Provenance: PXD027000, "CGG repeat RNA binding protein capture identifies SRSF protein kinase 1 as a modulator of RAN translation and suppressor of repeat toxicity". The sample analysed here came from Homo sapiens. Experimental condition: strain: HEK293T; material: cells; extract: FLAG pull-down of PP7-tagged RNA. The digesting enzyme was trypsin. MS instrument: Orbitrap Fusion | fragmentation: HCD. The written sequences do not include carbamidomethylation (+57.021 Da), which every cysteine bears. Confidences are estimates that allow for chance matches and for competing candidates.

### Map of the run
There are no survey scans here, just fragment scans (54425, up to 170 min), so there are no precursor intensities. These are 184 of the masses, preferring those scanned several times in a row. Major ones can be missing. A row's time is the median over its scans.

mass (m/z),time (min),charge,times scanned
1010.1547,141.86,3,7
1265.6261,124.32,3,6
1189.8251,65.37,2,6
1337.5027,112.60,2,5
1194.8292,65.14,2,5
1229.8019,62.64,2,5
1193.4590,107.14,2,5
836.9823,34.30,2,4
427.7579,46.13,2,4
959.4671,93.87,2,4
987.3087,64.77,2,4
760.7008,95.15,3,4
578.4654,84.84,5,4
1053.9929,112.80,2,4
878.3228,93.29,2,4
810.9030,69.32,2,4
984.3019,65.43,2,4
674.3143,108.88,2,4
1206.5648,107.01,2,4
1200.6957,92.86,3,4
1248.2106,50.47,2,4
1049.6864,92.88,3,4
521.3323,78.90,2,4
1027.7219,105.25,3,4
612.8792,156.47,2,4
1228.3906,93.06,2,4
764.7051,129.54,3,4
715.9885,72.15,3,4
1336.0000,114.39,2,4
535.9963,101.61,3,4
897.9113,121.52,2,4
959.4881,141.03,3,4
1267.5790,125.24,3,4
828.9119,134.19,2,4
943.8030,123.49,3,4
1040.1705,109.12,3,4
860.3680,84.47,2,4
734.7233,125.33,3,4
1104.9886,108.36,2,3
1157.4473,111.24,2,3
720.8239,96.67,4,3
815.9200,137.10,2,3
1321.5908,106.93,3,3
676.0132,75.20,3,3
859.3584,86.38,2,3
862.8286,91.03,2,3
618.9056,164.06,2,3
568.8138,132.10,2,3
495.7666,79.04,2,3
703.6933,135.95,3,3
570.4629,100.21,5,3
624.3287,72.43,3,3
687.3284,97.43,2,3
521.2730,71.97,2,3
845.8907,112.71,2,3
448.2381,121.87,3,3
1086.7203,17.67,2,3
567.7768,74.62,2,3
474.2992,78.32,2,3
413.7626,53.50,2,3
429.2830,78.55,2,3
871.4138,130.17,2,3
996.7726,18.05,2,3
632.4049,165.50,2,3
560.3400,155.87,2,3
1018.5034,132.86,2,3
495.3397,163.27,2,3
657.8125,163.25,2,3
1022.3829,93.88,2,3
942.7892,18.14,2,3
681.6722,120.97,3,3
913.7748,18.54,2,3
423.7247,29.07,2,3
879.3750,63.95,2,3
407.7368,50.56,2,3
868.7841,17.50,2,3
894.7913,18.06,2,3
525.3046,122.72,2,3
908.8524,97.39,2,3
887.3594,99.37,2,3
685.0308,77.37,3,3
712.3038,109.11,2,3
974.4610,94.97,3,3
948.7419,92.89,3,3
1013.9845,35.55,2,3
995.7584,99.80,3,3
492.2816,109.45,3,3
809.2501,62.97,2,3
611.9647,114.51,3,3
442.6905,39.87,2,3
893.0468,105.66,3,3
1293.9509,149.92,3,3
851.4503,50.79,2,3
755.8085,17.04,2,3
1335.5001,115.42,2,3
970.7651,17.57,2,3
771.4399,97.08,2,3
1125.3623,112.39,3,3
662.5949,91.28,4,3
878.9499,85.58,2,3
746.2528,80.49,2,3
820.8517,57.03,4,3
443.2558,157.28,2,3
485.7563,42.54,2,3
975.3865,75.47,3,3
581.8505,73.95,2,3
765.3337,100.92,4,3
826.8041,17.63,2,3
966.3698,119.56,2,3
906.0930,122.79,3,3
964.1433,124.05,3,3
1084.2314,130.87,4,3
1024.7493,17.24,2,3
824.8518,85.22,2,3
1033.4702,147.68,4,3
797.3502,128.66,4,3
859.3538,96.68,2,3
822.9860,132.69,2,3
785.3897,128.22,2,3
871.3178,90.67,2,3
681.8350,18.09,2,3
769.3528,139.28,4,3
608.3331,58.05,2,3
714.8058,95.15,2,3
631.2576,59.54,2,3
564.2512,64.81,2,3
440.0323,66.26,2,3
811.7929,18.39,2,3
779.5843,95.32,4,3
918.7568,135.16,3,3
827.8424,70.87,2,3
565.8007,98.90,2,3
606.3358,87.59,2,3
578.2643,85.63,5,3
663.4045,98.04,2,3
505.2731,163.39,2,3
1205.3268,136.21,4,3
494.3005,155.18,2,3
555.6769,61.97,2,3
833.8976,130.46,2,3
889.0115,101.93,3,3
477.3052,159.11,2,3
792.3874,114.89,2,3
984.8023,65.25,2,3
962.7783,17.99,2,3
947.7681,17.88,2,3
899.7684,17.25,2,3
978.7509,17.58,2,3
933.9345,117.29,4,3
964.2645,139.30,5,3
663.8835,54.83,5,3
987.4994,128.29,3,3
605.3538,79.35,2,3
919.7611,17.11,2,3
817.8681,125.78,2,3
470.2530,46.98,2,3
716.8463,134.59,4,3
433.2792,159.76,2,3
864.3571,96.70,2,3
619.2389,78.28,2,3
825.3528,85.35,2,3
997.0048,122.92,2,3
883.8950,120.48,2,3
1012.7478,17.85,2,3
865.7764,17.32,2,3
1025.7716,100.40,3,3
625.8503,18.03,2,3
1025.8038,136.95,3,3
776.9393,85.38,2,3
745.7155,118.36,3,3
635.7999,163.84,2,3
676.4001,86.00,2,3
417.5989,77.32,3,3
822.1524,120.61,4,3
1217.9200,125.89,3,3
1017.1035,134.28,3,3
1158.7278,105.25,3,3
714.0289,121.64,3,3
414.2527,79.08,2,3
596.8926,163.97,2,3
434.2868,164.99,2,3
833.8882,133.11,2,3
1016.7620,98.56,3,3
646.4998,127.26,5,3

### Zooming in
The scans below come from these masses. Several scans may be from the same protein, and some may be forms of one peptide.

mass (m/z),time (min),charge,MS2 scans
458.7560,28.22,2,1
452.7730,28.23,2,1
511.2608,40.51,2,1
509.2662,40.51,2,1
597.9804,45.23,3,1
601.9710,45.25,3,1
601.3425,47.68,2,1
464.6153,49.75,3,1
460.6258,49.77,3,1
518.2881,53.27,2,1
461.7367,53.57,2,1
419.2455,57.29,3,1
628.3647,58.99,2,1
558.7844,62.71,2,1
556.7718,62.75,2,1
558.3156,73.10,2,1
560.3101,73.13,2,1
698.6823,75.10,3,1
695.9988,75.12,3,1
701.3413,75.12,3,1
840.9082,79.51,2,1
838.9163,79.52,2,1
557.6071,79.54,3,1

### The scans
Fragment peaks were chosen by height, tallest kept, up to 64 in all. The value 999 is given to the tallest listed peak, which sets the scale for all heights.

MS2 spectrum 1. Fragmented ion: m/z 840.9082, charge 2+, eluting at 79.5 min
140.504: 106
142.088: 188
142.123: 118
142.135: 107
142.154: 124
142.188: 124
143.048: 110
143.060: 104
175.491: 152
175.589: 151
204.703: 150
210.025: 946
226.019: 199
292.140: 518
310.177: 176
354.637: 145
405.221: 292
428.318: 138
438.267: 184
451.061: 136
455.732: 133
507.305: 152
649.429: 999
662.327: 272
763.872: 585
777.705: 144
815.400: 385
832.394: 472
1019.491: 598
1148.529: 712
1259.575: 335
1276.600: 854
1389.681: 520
Candidate peptides:
  PGHLQEGFGCVVTNR(+10.01): good
Protein: SERPINE1 mRNA-binding protein 1 (SERBP1, Q8NC51)
Peak labels:
y11 1276.600
y10 1148.529
y9 1019.491
y13^2 763.872
y12 1389.681
b3 292.140
precursor-NH3^2 832.394
y7 815.400
y11-NH3 1259.575
b4 405.221
b6 662.327

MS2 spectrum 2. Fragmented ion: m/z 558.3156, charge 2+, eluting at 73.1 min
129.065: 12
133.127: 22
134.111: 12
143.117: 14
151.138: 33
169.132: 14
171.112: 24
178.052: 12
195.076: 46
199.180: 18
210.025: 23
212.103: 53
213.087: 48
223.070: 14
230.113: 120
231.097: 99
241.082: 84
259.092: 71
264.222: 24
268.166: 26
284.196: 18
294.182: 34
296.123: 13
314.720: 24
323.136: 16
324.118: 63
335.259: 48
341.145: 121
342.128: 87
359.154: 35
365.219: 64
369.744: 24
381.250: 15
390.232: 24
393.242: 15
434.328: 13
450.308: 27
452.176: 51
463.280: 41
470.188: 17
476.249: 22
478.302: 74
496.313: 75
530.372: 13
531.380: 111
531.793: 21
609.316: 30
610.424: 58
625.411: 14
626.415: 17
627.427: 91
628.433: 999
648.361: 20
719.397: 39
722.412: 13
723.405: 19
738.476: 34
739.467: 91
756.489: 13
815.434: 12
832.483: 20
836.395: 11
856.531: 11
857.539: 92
Candidate peptides:
  EETQPPVALK(+4.03): firm
Protein: SERPINE1 mRNA-binding protein 1 (SERBP1, Q8NC51)
Peak labels:
y6 628.433
int ETQ-H2O 341.145
int TQ 230.113
y5 531.380
a2 231.097
y8 857.539
y7-NH3 739.467
b3-H2O 342.128
b2-H2O 241.082
int PPVAL 478.302
b2 259.092
int PPVA 365.219
int TQ-H2O 212.103
y3 335.259
int ETQ 359.154
int PPV 294.182
y1 151.138
int PVA 268.166
y6^2 314.720
int VA 171.112
y2 264.222
y1-H2O 133.127
int VAL 284.196
b4-H2O 470.188
int PVAL 381.250
int VA-CO 143.117
y7 756.489
y4 434.328
y1-NH3 134.111

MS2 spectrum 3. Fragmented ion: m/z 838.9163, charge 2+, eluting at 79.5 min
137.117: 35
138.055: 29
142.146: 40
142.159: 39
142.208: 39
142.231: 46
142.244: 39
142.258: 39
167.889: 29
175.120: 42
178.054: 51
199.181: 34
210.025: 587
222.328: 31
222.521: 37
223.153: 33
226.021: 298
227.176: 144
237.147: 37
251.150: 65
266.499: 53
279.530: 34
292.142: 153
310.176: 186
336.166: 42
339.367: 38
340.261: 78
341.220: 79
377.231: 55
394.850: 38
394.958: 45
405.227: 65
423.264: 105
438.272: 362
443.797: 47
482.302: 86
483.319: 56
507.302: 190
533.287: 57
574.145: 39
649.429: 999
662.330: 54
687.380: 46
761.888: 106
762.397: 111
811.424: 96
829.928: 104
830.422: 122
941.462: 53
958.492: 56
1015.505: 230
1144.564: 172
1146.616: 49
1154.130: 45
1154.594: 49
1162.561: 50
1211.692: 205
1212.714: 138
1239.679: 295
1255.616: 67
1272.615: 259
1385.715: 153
Relative to scan 1, the neutral mass is about 3.98 Da lighter. Shared peaks include that scan's b3, b4 and b6. Shifted by that mass: that scan's y7 to 811.424, y9 to 1015.505, y10 to 1144.564, y11 to 1272.615, y12 to 1385.715.
Candidate peptides:
  PGHLQEGFGCVVTNR(+6.02): firm
Protein: SERPINE1 mRNA-binding protein 1 (SERBP1, Q8NC51)
Peak labels:
y11 1272.615
y9 1015.505
y10 1144.564
y12 1385.715
b3 292.142
precursor-NH3^2 830.422
y13^2 761.888
precursor-H2O^2 829.928
y7 811.424
b4 405.227
b5 533.287
y8 958.492
a4 377.231
b6 662.330
y8-NH3 941.462

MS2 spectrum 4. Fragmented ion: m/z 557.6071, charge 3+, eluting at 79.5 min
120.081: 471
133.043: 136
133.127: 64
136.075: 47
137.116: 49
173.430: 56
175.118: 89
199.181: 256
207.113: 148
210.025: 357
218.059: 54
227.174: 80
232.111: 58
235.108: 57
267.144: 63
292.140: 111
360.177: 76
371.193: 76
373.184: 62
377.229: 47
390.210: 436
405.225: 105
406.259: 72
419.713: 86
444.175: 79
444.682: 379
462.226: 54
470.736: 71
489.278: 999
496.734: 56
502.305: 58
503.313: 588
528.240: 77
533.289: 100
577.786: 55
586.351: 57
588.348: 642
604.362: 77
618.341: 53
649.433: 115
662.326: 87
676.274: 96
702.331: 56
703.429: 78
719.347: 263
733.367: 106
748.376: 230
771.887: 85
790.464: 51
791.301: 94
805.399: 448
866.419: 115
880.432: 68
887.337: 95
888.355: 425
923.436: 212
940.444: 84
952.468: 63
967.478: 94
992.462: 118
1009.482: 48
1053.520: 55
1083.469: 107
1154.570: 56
Relative to scan 3, the neutral mass is about 6.02 Da lighter. Shared peaks include that scan's b3, b4 and b6. Moved by the same mass: that scan's y7 to 805.399, y8 to 952.468, y9 to 1009.482.
Candidate peptides:
  PGHLQEGFGCVVTNR: firm
Protein: SERPINE1 mRNA-binding protein 1 (SERBP1, Q8NC51)
Peak labels:
y4 489.278
y5 588.348
imm(F) 120.081
y7 805.399
y3 390.210
b7 719.347
y6 748.376
b9 923.436
imm(C(cam)) 133.043
y9-NH3 992.462
b8 866.419
b3 292.140
b10 1083.469
b4 405.225
y1 175.118
b6 662.326
b7^2 360.177
int LQE 371.193
y8 952.468
b5^2 267.144
y3-NH3 373.184
y9-NH3^2 496.734
int GC 218.059
b9^2 462.226
y9 1009.482
a4 377.229

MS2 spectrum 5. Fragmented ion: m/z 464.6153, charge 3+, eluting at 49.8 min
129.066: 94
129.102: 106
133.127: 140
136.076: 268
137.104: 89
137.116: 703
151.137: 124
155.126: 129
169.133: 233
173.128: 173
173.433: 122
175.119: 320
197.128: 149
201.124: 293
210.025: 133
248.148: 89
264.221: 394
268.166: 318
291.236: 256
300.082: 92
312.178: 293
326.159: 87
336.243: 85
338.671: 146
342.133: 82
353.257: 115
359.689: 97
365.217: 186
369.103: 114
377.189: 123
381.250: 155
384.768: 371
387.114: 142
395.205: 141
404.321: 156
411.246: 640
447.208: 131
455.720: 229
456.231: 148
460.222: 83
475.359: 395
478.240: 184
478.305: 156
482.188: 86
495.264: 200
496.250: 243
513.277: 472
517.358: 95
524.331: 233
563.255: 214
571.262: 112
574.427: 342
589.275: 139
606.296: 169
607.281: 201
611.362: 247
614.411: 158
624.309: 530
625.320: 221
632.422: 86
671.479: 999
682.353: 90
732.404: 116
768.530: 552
Candidate peptides:
  K(+8.01)EETQPPVALK(+8.01)K(+8.01): firm
Protein: SERPINE1 mRNA-binding protein 1 (SERBP1, Q8NC51)
Peak labels:
y6 671.479
y1-H2O 137.116
y7 768.530
b5 624.309
y4 475.359
y7^2 384.768
y5 574.427
int PVA 268.166
y2 291.236
b4 496.250
b5-NH3 607.281
int PPVA 365.217
b4-H2O 478.240
b5-H2O 606.296
int PPVALK(+8.01) 614.411
int PPVAL 478.305
y3 404.321
int PVAL 381.250
b3 395.205
y1 155.126
b3-H2O 377.189
int PVALK(+8.01) 517.358
b2-H2O 248.148
y6^2 336.243

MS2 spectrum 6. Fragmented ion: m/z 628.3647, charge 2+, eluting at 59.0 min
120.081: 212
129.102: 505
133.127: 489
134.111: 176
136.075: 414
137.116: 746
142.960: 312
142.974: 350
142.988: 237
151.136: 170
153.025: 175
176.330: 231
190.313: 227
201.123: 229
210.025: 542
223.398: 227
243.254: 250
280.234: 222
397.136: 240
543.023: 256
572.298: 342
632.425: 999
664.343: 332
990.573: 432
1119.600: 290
Candidate peptides:
  K(+8.01)EETQPPVALK(+8.01): fair
Protein: SERPINE1 mRNA-binding protein 1 (SERBP1, Q8NC51), if the peptide is right
Peak labels:
y6 632.425
y1-H2O 137.116
y9 990.573
y10 1119.600

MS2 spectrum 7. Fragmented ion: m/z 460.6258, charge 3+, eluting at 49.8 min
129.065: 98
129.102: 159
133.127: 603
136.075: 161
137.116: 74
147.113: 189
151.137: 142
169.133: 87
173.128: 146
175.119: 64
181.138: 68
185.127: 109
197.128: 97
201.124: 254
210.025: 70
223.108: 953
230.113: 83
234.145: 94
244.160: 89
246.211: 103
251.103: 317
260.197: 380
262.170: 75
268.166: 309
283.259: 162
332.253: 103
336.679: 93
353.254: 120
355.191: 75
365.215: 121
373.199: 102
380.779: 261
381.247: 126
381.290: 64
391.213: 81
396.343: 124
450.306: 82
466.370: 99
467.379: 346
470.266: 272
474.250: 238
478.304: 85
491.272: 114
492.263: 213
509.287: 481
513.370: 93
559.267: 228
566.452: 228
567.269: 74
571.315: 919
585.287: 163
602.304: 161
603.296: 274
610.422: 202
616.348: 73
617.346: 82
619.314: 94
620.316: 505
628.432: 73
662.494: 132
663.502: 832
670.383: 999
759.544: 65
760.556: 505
Candidate peptides:
  K(+4.03)EETQPPVALK(+4.03)K(+4.03): firm
Protein: SERPINE1 mRNA-binding protein 1 (SERBP1, Q8NC51)
Peak labels:
y6 663.502
y1-H2O 133.127
b5 620.316
y7 760.556
y4 467.379
int PVA 268.166
b5-NH3 603.296
y7^2 380.779
b4-H2O 474.250
y5 566.452
b4 492.263
int PPVALK(+4.03) 610.422
y2 283.259
b5-H2O 602.304
y1 151.137
int PVAL 381.247
y3 396.343
y6^2 332.253
b3-H2O 373.199
int PVALK(+4.03) 513.370
b2-H2O 244.160
int PPVAL 478.304
b3 391.213
b2 262.170

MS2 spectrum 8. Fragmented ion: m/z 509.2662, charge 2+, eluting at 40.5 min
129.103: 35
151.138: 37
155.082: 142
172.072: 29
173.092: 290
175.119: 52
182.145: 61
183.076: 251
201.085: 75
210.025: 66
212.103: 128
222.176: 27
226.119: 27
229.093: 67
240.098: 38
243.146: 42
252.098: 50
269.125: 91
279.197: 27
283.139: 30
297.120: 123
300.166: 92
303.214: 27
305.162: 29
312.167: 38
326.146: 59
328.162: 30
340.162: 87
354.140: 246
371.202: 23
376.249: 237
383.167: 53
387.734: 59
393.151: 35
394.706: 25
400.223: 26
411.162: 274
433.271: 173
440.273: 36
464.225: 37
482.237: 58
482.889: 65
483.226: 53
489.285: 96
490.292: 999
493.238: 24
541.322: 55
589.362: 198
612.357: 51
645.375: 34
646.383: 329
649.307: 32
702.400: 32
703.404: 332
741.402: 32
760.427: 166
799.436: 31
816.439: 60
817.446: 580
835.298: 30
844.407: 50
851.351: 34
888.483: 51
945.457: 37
Candidate peptides:
  EAGGGGVGGPGAK(+4.03): firm
Protein: SERPINE1 mRNA-binding protein 1 (SERBP1, Q8NC51)
Peak labels:
y6 490.292
y11 817.446
y9 703.404
y8 646.383
a2 173.092
b6-H2O 411.162
b2-H2O 183.076
b5-H2O 354.140
y4 376.249
y7 589.362
y5 433.271
y10 760.427
int GP 155.082
int GGP 212.103
b4-H2O 297.120
int GGPG 269.125
b2 201.085
int GGGG 229.093
y12 888.483
b3-H2O 240.098
y1 151.138
int GPGA 283.139
int GGG 172.072
y3 279.197
int PGA 226.119
y2 222.176

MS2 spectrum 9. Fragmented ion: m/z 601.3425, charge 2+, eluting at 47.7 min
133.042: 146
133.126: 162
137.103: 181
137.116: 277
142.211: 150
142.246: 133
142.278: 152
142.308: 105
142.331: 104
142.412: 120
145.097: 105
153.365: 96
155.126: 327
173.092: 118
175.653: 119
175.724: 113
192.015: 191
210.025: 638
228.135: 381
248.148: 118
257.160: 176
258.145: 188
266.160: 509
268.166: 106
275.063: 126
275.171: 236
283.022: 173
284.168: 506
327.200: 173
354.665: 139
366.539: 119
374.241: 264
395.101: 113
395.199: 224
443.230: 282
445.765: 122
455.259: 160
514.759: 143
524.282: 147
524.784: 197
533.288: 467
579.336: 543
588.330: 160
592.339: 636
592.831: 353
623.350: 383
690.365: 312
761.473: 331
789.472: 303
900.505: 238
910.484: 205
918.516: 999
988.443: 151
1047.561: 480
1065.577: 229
Candidate peptides:
  R(+10.01)FEK(+8.01)PLEEK(+8.01): firm
Protein: SERPINE1 mRNA-binding protein 1 (SERBP1, Q8NC51)
Peak labels:
b7 918.516
precursor-H2O^2 592.339
b4 579.336
y2-H2O 266.160
y2 284.168
b8 1047.561
y5 623.350
precursor-NH3^2 592.831
y1 155.126
b6 789.472
b3 443.230
y1-H2O 137.116
b7-H2O 900.505
y3-H2O 395.199
b8^2 524.282

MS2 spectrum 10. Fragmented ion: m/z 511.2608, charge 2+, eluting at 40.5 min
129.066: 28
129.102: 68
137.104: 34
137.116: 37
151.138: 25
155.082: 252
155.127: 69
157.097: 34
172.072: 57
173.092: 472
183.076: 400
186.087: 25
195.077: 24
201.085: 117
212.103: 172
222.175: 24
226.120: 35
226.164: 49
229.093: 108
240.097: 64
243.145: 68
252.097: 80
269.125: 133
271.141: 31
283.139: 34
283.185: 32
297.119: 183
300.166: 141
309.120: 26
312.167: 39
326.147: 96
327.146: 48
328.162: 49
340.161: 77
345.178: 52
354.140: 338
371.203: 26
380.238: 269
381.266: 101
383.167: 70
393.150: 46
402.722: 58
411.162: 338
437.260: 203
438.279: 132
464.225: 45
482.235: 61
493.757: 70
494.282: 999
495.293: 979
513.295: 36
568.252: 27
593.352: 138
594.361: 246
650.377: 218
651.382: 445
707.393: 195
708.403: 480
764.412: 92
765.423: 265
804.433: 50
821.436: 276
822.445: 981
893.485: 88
Against scan 8, the neutral mass is about 3.99 Da heavier. Shared peaks include scan 8's b2. Shifted by that mass: scan 8's y1 to 155.127, y2 to 226.164, y3 to 283.185, y4 to 380.238, y5 to 437.260.
Candidate peptides:
  EAGGGGVGGPGAK(+8.01): firm
Protein: SERPINE1 mRNA-binding protein 1 (SERBP1, Q8NC51)
Peak labels:
y6 494.282
a2 173.092
b2-H2O 183.076
b5-H2O 354.140
b6-H2O 411.162
y11 821.436
y4 380.238
int GP 155.082
y8 650.377
y5 437.260
y9 707.393
b4-H2O 297.119
int GGP 212.103
y7 593.352
int GGPG 269.125
b2 201.085
int GGGG 229.093
y10 764.412
y1 155.127
int GV-CO 129.102
b3-H2O 240.097
int GGG 172.072
y2 226.164
y1-H2O 137.116
int PGA 226.120
int GV 157.097
int GPGA 283.139
y3 283.185
int GGGV 271.141
int AG 129.066
int AGG 186.087

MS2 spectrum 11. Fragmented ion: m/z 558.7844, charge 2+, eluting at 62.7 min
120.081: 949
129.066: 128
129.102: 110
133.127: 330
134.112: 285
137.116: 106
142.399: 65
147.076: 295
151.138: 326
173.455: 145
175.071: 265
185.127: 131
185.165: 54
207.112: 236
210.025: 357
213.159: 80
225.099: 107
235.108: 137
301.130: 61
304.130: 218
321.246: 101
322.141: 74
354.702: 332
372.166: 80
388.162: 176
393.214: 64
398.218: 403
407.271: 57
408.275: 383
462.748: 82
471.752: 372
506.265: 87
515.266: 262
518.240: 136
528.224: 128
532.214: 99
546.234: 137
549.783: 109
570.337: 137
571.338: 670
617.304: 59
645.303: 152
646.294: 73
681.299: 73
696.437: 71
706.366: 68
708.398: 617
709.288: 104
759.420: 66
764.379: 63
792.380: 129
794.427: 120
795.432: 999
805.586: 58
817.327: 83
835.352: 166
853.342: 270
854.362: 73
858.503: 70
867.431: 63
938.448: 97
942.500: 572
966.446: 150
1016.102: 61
Candidate peptides:
  SSFSHYSGLK(+4.03): firm
Protein: SERPINE1 mRNA-binding protein 1 (SERBP1, Q8NC51)
Peak labels:
y7 795.432
imm(F) 120.081
y5 571.338
y6 708.398
y8 942.500
y7^2 398.218
y4 408.275
y8^2 471.752
y6^2 354.702
y1-H2O 133.127
y1 151.138
a2 147.076
y1-NH3 134.112
b8 853.342
b2 175.071
y9^2 515.266
int SF-CO 207.112
b3-H2O 304.130
int SHY 388.162
b8-H2O 835.352
b9 966.446
int SF 235.108
b5 546.234
b5-H2O 528.224
precursor-H2O^2 549.783
int SH 225.099
b6 709.288
y3 321.246
y9-H2O^2 506.265
y8-H2O^2 462.748
int FSH 372.166
b3 322.141
a6 681.299
int HY 301.130

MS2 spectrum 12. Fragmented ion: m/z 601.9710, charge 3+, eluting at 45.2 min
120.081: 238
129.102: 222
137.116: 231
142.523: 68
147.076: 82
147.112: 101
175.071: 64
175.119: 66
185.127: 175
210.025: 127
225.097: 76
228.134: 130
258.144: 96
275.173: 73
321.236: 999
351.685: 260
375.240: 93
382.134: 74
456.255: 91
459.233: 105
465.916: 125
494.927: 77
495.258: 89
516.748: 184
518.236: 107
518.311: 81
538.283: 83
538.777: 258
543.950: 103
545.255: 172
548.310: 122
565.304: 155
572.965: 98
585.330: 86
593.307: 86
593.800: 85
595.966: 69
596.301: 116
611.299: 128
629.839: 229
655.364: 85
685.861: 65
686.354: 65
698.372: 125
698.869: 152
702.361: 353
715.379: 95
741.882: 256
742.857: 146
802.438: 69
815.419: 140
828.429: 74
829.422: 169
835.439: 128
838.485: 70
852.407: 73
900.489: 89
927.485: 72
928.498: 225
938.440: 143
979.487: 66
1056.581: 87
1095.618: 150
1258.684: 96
Compared with scan 11, this peptide measures about 687.34 Da heavier. Recurring here: that scan's b2. Moved by the same mass, divided by the ion's charge: that scan's y1 to 838.485 (y6 here), y4 to 1095.618 (y9 here), y5 to 1258.684 (y10 here), y6^2 to 698.372 (y11^2 here), y7^2 to 741.882 (y12^2 here).
Candidate peptides:
  SSFSHYSGLK(+8.01)HEDK(+8.01)R(+10.01): firm
Protein: SERPINE1 mRNA-binding protein 1 (SERBP1, Q8NC51)
Peak labels:
y2 321.236
y5 702.361
y5^2 351.685
y12^2 741.882
imm(F) 120.081
y10^2 629.839
y1 185.127
y4 565.304
y11^2 13C 698.869
y9 1095.618
y13^2 815.419
b11-H2O^2 611.299
y11^2 698.372
y9^2 548.310
precursor-NH3^3 596.301
y13^3 543.950
int SGL 258.144
y10 1258.684
y12^3 13C 495.258
a2 147.076
y12^3 494.927
int SH 225.097
int HED 382.134
y6 838.485
precursor-H2O^3 595.966
b2 175.071

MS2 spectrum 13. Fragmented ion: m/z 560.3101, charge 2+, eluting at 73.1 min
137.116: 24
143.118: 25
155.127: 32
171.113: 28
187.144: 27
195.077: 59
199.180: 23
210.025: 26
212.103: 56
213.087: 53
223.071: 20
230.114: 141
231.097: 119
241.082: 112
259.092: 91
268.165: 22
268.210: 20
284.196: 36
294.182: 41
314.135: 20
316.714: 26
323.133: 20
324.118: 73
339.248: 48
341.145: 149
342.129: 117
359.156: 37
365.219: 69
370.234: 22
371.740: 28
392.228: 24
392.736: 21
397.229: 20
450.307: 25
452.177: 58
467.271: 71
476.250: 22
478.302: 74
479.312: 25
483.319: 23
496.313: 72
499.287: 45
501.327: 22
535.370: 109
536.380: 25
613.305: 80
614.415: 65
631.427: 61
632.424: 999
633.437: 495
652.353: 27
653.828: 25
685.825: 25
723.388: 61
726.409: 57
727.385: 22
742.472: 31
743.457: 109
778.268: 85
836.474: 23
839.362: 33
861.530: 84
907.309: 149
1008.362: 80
Relative to scan 2, the neutral mass is about 3.99 Da heavier. Shared peaks include that scan's b2. Shifted by that mass: that scan's y1 to 155.127, y2 to 268.210, y3 to 339.248, y5 to 535.370, y6 to 632.424.
Candidate peptides:
  EETQPPVALK(+8.01): firm
Protein: SERPINE1 mRNA-binding protein 1 (SERBP1, Q8NC51)
Peak labels:
y6 632.424
int ETQ-H2O 341.145
a2 231.097
b3-H2O 342.129
b2-H2O 241.082
y7-NH3 743.457
y5 535.370
b2 259.092
y8 861.530
int PPVAL 478.302
int PPVA 365.219
y3 339.248
int PPV 294.182
int ETQ 359.156
int VAL 284.196
y1 155.127
y6^2 316.714
y1-H2O 137.116
int PVA 268.165
y2 268.210

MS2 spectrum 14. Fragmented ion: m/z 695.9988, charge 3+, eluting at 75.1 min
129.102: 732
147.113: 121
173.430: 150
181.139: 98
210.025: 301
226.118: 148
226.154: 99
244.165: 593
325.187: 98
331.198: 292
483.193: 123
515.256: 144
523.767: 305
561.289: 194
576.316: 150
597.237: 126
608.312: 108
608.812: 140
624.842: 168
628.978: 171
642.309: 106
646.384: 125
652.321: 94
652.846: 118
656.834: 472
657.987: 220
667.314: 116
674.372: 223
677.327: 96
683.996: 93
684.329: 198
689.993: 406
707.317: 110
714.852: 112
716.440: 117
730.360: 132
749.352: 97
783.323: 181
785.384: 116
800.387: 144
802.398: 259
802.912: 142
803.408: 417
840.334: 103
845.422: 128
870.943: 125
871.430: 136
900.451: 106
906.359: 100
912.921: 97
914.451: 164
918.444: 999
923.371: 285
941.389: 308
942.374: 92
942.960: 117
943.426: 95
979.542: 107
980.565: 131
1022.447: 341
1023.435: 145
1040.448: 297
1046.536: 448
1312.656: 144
Candidate peptides:
  GGSGSHNWGTVKDELTESPK: firm
Protein: SERPINE1 mRNA-binding protein 1 (SERBP1, Q8NC51)
Peak labels:
y8 918.444
y1-H2O 129.102
y2 244.165
y9 1046.536
y7 803.408
precursor-H2O^3 689.993
b11-H2O 1022.447
b10 941.389
y9^2 523.767
b11 1040.448
y3 331.198
b10-H2O 923.371
y14^2 802.398
y6 674.372
y18^3 657.987
y5 561.289
b8 783.323
y17^3 628.978
y16^2 914.451
b11-NH3 1023.435
y9-NH3^2 515.256
b7 597.237
y15^2 870.943
b6 483.193
y1 147.113
y17^2 942.960
b9 840.334
y2-H2O 226.154
b18-H2O^2 912.921

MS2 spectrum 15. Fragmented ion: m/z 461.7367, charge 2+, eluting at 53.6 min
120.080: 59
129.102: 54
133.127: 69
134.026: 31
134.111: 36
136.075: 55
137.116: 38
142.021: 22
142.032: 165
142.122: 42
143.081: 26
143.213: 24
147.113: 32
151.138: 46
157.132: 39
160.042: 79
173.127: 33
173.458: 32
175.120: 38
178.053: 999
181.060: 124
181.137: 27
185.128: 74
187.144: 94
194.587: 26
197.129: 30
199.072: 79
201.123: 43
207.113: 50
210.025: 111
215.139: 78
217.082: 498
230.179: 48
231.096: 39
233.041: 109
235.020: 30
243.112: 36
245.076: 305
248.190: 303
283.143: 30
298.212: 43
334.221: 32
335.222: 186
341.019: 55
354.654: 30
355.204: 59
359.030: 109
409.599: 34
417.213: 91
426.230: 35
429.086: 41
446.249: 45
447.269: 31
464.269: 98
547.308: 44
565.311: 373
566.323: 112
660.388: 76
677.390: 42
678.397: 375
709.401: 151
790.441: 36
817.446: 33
Candidate peptides:
  DELTESPK(+4.03): firm
Protein: SERPINE1 mRNA-binding protein 1 (SERBP1, Q8NC51)
Peak labels:
a2 217.082
y6 678.397
y5 565.311
b2 245.076
y2 248.190
y3 335.222
y6-H2O 660.388
y1-H2O 133.127
y2-H2O 230.179
y1 151.138
y4-H2O 446.249
y1-NH3 134.111

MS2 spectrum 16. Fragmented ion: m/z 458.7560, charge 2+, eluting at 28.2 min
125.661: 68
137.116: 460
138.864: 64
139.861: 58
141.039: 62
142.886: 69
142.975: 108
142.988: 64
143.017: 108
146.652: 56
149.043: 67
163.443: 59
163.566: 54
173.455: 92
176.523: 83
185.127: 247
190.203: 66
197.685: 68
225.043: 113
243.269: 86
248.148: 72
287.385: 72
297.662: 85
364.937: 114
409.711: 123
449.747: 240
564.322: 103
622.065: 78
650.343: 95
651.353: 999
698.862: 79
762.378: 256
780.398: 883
Candidate peptides:
  K(+8.01)ESQK(+8.01)DR(+10.01): firm
Protein: SERPINE1 mRNA-binding protein 1 (SERBP1, Q8NC51)
Peak labels:
y5 651.353
y6 780.398
y6-H2O 762.378
y1 185.127
precursor-H2O^2 449.747
y4 564.322
b2-H2O 248.148

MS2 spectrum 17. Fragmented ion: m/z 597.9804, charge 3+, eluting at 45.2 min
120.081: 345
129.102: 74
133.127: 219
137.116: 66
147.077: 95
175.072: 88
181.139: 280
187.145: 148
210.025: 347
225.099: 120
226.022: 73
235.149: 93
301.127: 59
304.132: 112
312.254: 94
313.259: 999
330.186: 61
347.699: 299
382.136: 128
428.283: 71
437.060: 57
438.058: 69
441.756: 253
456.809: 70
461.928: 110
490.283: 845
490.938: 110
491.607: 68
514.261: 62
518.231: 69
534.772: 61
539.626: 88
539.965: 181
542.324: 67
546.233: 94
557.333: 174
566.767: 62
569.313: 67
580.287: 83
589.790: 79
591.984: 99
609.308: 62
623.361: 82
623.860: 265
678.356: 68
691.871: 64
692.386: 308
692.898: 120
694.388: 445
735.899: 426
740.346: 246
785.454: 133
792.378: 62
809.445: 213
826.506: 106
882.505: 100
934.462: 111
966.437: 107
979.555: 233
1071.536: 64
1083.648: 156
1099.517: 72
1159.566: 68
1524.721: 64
Against scan 11, the neutral mass is about 675.37 Da heavier. Recurring here: that scan's b2, b5 and b9. Moved by the same mass, divided by the ion's charge: scan 11's y1 to 826.506 (y6 here), y4 to 1083.648 (y9 here), y6^2 to 692.386 (y11^2 here), y7^2 to 735.899 (y12^2 here), y8^2 to 809.445 (y13^2 here).
Candidate peptides:
  SSFSHYSGLK(+4.03)HEDK(+4.03)R(+6.02): firm
Protein: SERPINE1 mRNA-binding protein 1 (SERBP1, Q8NC51)
Peak labels:
y2 313.259
y5 694.388
y12^2 735.899
imm(F) 120.081
y11^2 692.386
y5^2 347.699
y1 181.139
y10^2 623.860
b13^2 740.346
y13^2 809.445
y13^3 539.965
y4 557.333
y9 1083.648
int HED 382.136
int SH 225.099
b3-H2O 304.132
y12^3 490.938
b9 966.437
y6 826.506
precursor-H2O^3 591.984
a2 147.077
b5 546.233
b2 175.072
y3 428.283
y9^2 542.324
int K(+4.03)HED 514.261
b11-H2O^2 609.308

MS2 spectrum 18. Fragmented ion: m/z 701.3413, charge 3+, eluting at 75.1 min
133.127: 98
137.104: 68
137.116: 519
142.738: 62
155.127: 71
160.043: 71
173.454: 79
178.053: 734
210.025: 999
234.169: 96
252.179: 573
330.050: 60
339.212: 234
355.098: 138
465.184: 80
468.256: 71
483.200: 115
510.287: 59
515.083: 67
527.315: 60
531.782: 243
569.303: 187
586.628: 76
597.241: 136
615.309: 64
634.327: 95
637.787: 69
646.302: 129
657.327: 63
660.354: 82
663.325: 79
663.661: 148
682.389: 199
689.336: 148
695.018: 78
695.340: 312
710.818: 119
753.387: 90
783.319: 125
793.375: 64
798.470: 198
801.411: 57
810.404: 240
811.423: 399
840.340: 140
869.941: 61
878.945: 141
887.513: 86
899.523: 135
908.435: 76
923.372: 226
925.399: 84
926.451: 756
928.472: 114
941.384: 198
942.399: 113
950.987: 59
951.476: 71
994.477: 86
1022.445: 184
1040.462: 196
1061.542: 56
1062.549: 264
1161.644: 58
Against scan 14, the neutral mass is about 16.03 Da heavier. Recurring here: scan 14's b6, b7, b8, b9, b10 and b11. Shifted by that mass, divided by the ion's charge: that scan's y9 to 1062.549, y9^2 to 531.782, y14^2 to 810.404, y15^2 to 878.945, y17^2 to 950.987.
Candidate peptides:
  GGSGSHNWGTVK(+8.01)DELTESPK(+8.01): firm
Protein: SERPINE1 mRNA-binding protein 1 (SERBP1, Q8NC51)
Peak labels:
y8 926.451
y2 252.179
y1-H2O 137.116
y7 811.423
precursor-H2O^3 695.340
y9 1062.549
y9^2 531.782
y14^2 810.404
y3 339.212
b10-H2O 923.372
y6 682.389
b10 941.384
b11 1040.462
y5 569.303
b11-H2O 1022.445
y18^3 13C 663.661
y15^2 878.945
b9 840.340
b7 597.241
b13^2 646.302
b8 783.319
b14^2 710.818
b6 483.200
y2-H2O 234.169
y13^2 753.387
y18^2 994.477
y12^2 660.354
b6-H2O 465.184
y18^3 663.325
y8-H2O 908.435
y4 468.256
y1 155.127
b13-NH3^2 637.787
y15-H2O^2 869.941
y17^2 950.987
y10 1161.644
y14-H2O^2 801.411

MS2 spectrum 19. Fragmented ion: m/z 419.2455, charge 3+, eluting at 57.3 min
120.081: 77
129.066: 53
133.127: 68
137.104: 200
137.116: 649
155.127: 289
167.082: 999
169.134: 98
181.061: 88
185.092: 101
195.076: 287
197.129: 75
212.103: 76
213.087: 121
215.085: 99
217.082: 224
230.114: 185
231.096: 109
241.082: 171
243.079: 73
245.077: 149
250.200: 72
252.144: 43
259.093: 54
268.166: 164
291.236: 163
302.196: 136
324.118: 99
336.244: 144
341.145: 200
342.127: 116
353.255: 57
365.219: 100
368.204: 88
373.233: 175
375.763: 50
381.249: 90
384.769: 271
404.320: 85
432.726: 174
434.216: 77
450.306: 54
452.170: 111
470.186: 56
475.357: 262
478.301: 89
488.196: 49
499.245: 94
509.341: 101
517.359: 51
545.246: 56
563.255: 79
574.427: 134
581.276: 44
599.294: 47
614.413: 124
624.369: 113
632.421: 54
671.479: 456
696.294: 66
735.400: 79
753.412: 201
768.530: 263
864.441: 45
Compared with scan 13, the neutral mass is about 136.11 Da heavier. Shared peaks include scan 13's b2 and y1. Shifted by that mass, divided by the ion's charge: that scan's y2 to 404.320 (y3 here), y3 to 475.357 (y4 here), y5 to 671.479 (y6 here), y6 to 768.530 (y7 here), y6^2 to 384.769 (y7^2 here).
Candidate peptides:
  EETQPPVALK(+8.01)K(+8.01): firm
Protein: SERPINE1 mRNA-binding protein 1 (SERBP1, Q8NC51)
Peak labels:
y1-H2O 137.116
y6 671.479
y1 155.127
y7^2 384.769
y7 768.530
y4 475.357
b2-H2O 241.082
int PVA 268.166
y2 291.236
y6^2 336.244
y5 574.427
int PPVALK(+8.01) 614.413
b3-H2O 342.127
a2 231.096
int PPVA 365.219
int PVAL 381.249
int PPVAL 478.301
y3 404.320
b4-H2O 470.186
b2 259.093
int PVALK(+8.01) 517.359
b4 488.196

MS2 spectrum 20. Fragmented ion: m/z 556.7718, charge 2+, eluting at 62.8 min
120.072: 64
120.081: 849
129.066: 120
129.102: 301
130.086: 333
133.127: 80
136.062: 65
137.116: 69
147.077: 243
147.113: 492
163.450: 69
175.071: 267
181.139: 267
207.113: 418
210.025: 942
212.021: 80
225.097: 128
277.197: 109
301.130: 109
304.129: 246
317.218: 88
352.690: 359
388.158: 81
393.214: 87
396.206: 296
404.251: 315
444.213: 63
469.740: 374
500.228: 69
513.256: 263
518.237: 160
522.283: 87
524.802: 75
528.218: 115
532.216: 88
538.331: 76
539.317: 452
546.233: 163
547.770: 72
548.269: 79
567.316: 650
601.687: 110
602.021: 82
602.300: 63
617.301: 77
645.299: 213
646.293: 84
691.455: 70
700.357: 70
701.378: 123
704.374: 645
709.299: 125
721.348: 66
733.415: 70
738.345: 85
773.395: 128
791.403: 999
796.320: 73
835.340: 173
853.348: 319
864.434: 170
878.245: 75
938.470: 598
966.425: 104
Relative to scan 11, this peptide measures about 4.03 Da lighter. The peaks in common include scan 11's b2, b5, b6, b8 and b9. Moved by the same mass: scan 11's y1 to 147.113, y3 to 317.218, y4 to 404.251, y5 to 567.316, y6 to 704.374.
Candidate peptides:
  SSFSHYSGLK: firm
Protein: SERPINE1 mRNA-binding protein 1 (SERBP1, Q8NC51)
Peak labels:
y7 791.403
imm(F) 120.081
y5 567.316
y6 704.374
y8 938.470
y1 147.113
y8^2 469.740
y6^2 352.690
y1-NH3 130.086
b8 853.348
y4 404.251
y1-H2O 129.102
y7^2 396.206
b2 175.071
y9^2 513.256
b3-H2O 304.129
a2 147.077
b8-H2O 835.340
b5 546.233
a5 518.237
y7-H2O 773.395
int SH 225.097
b6 709.299
b5-H2O 528.218
int HY 301.130
b9 966.425
y3 317.218
int SHY 388.158
precursor-H2O^2 13C 548.269
b7 796.320
precursor-H2O^2 547.770

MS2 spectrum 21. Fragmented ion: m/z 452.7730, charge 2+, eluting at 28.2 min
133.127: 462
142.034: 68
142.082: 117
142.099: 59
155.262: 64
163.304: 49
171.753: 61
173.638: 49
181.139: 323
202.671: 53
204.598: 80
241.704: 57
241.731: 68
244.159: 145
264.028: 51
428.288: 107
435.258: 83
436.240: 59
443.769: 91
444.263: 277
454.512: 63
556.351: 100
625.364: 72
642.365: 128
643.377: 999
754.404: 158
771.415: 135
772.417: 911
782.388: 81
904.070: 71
Candidate peptides:
  K(+4.03)ESQK(+4.03)DR(+6.02): firm
Protein: SERPINE1 mRNA-binding protein 1 (SERBP1, Q8NC51)
Peak labels:
y5 643.377
y6 772.417
y1 181.139
precursor-NH3^2 444.263
y6-H2O 754.404
b2-H2O 244.159
y3 428.288
y4 556.351
precursor-H2O^2 443.769
y5-H2O 625.364

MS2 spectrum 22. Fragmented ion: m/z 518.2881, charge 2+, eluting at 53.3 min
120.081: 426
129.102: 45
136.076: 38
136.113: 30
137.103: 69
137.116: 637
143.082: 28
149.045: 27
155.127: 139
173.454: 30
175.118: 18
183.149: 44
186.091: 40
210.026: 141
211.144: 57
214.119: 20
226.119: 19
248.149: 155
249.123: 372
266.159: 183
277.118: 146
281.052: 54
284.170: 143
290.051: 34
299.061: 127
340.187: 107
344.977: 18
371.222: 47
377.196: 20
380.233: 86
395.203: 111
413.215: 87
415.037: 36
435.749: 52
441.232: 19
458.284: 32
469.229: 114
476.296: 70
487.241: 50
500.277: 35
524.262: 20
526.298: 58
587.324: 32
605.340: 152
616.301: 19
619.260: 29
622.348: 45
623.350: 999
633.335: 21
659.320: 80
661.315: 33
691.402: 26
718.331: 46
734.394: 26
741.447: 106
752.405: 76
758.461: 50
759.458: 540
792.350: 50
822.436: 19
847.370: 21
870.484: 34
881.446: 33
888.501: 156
Against scan 9, this peptide measures about 166.11 Da lighter. The peaks in common include scan 9's y1, y2 and y5. Moved by the same mass, divided by the ion's charge: that scan's b3 to 277.118 (b2 here), b7 to 752.405 (b6 here), b8 to 881.446 (b7 here), b8^2 to 441.232 (b7^2 here).
Candidate peptides:
  FEK(+8.01)PLEEK(+8.01): firm
Protein: SERPINE1 mRNA-binding protein 1 (SERBP1, Q8NC51)
Peak labels:
y5 623.350
y1-H2O 137.116
y6 759.458
imm(F) 120.081
a2 249.123
y2-H2O 266.159
y7 888.501
y5-H2O 605.340
b2 277.118
y2 284.170
y1 155.127
int PLEE 469.229
y3-H2O 395.203
int PLE 340.187
y6-H2O 741.447
y3 413.215
y6^2 380.233
b6 752.405
int EK(+8.01)PL 476.296
y4 526.298
int PL 211.144
y7-H2O^2 435.749
int PL-CO 183.149
y7-H2O 870.484
b7 881.446
b6-H2O 734.394
b7^2 441.232

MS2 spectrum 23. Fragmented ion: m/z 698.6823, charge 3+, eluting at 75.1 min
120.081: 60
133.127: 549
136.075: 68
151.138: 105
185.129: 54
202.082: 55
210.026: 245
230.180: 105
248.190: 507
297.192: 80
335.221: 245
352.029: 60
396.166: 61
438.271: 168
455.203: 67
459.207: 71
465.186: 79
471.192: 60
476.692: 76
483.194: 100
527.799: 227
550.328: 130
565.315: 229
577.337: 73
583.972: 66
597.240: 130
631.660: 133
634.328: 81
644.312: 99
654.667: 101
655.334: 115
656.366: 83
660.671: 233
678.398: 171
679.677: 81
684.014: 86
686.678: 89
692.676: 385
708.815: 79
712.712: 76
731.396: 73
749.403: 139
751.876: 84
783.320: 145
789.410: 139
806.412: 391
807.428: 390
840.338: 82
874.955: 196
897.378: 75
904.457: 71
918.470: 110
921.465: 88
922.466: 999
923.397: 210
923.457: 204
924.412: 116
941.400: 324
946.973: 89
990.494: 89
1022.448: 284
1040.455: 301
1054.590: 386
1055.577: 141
Against scan 14, this peptide measures about 8.05 Da heavier. Shared peaks include scan 14's b6, b7, b8, b9, b10 and b11. Shifted by that mass, divided by the ion's charge: scan 14's y9 to 1054.590, y9^2 to 527.799, y14^2 to 806.412, y15^2 to 874.955, y16^2 to 918.470.
Candidate peptides:
  GGSGSHNWGTVK(+4.03)DELTESPK(+4.03): firm
Protein: SERPINE1 mRNA-binding protein 1 (SERBP1, Q8NC51)
Peak labels:
y8 922.466
y1-H2O 133.127
y2 248.190
y14^2 806.412
y7 807.428
y9 1054.590
precursor-H2O^3 692.676
b10 941.400
b11 1040.455
b11-H2O 1022.448
y3 335.221
y18^3 660.671
y5 565.315
y9^2 527.799
y15^2 874.955
y6 678.398
b8 783.320
y13^2 749.403
y17^3 631.660
b7 597.240
y16^2 918.470
y1 151.138
y2-H2O 230.180
b6 483.194
b13^2 644.312
y18^2 990.494
y17^2 946.973
y12^2 656.366
b9 840.338
y19^3 679.677
b14^2 708.815
b6-H2O 465.186
y10^2 577.337
y8-H2O 904.457
int DELT 459.207
a6 455.203
b10^2 471.192
b3 202.082

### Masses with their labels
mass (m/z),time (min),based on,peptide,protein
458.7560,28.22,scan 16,K(+8.01)ESQK(+8.01)DR(+10.01),SERBP1
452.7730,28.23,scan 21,K(+4.03)ESQK(+4.03)DR(+6.02),SERBP1
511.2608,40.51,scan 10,EAGGGGVGGPGAK(+8.01),SERBP1
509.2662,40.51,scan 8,EAGGGGVGGPGAK(+4.03),SERBP1
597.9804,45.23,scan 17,SSFSHYSGLK(+4.03)HEDK(+4.03)R(+6.02),SERBP1
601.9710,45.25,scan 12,SSFSHYSGLK(+8.01)HEDK(+8.01)R(+10.01),SERBP1
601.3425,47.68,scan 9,R(+10.01)FEK(+8.01)PLEEK(+8.01),SERBP1
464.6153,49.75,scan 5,K(+8.01)EETQPPVALK(+8.01)K(+8.01),SERBP1
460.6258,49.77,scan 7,K(+4.03)EETQPPVALK(+4.03)K(+4.03),SERBP1
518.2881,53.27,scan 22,FEK(+8.01)PLEEK(+8.01),SERBP1
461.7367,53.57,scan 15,DELTESPK(+4.03),SERBP1
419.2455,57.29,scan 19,EETQPPVALK(+8.01)K(+8.01),SERBP1
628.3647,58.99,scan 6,K(+8.01)EETQPPVALK(+8.01) (uncertain),"SERBP1, if the peptide is right"
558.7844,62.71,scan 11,SSFSHYSGLK(+4.03),SERBP1
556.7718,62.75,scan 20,SSFSHYSGLK,SERBP1
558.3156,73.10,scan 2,EETQPPVALK(+4.03),SERBP1
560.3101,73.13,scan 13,EETQPPVALK(+8.01),SERBP1
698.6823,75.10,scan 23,GGSGSHNWGTVK(+4.03)DELTESPK(+4.03),SERBP1
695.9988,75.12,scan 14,GGSGSHNWGTVKDELTESPK,SERBP1
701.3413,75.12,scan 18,GGSGSHNWGTVK(+8.01)DELTESPK(+8.01),SERBP1
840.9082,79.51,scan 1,PGHLQEGFGCVVTNR(+10.01),SERBP1
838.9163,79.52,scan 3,PGHLQEGFGCVVTNR(+6.02),SERBP1
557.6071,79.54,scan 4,PGHLQEGFGCVVTNR,SERBP1

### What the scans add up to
- Scans 1, 2, 3, 4, 5, 7, 8, 9, 10, 11, 12, 13, 14, 15, 16, 17, 18, 19, 20, 21, 22 and 23: 12 peptides of SERPINE1 mRNA-binding protein 1 (SERBP1, Q8NC51). These scans cover residues 2-16, 40-52, 72-78, 92-103, 137-145 and 202-236 of its 408 residues. Scan 6 may belong here too.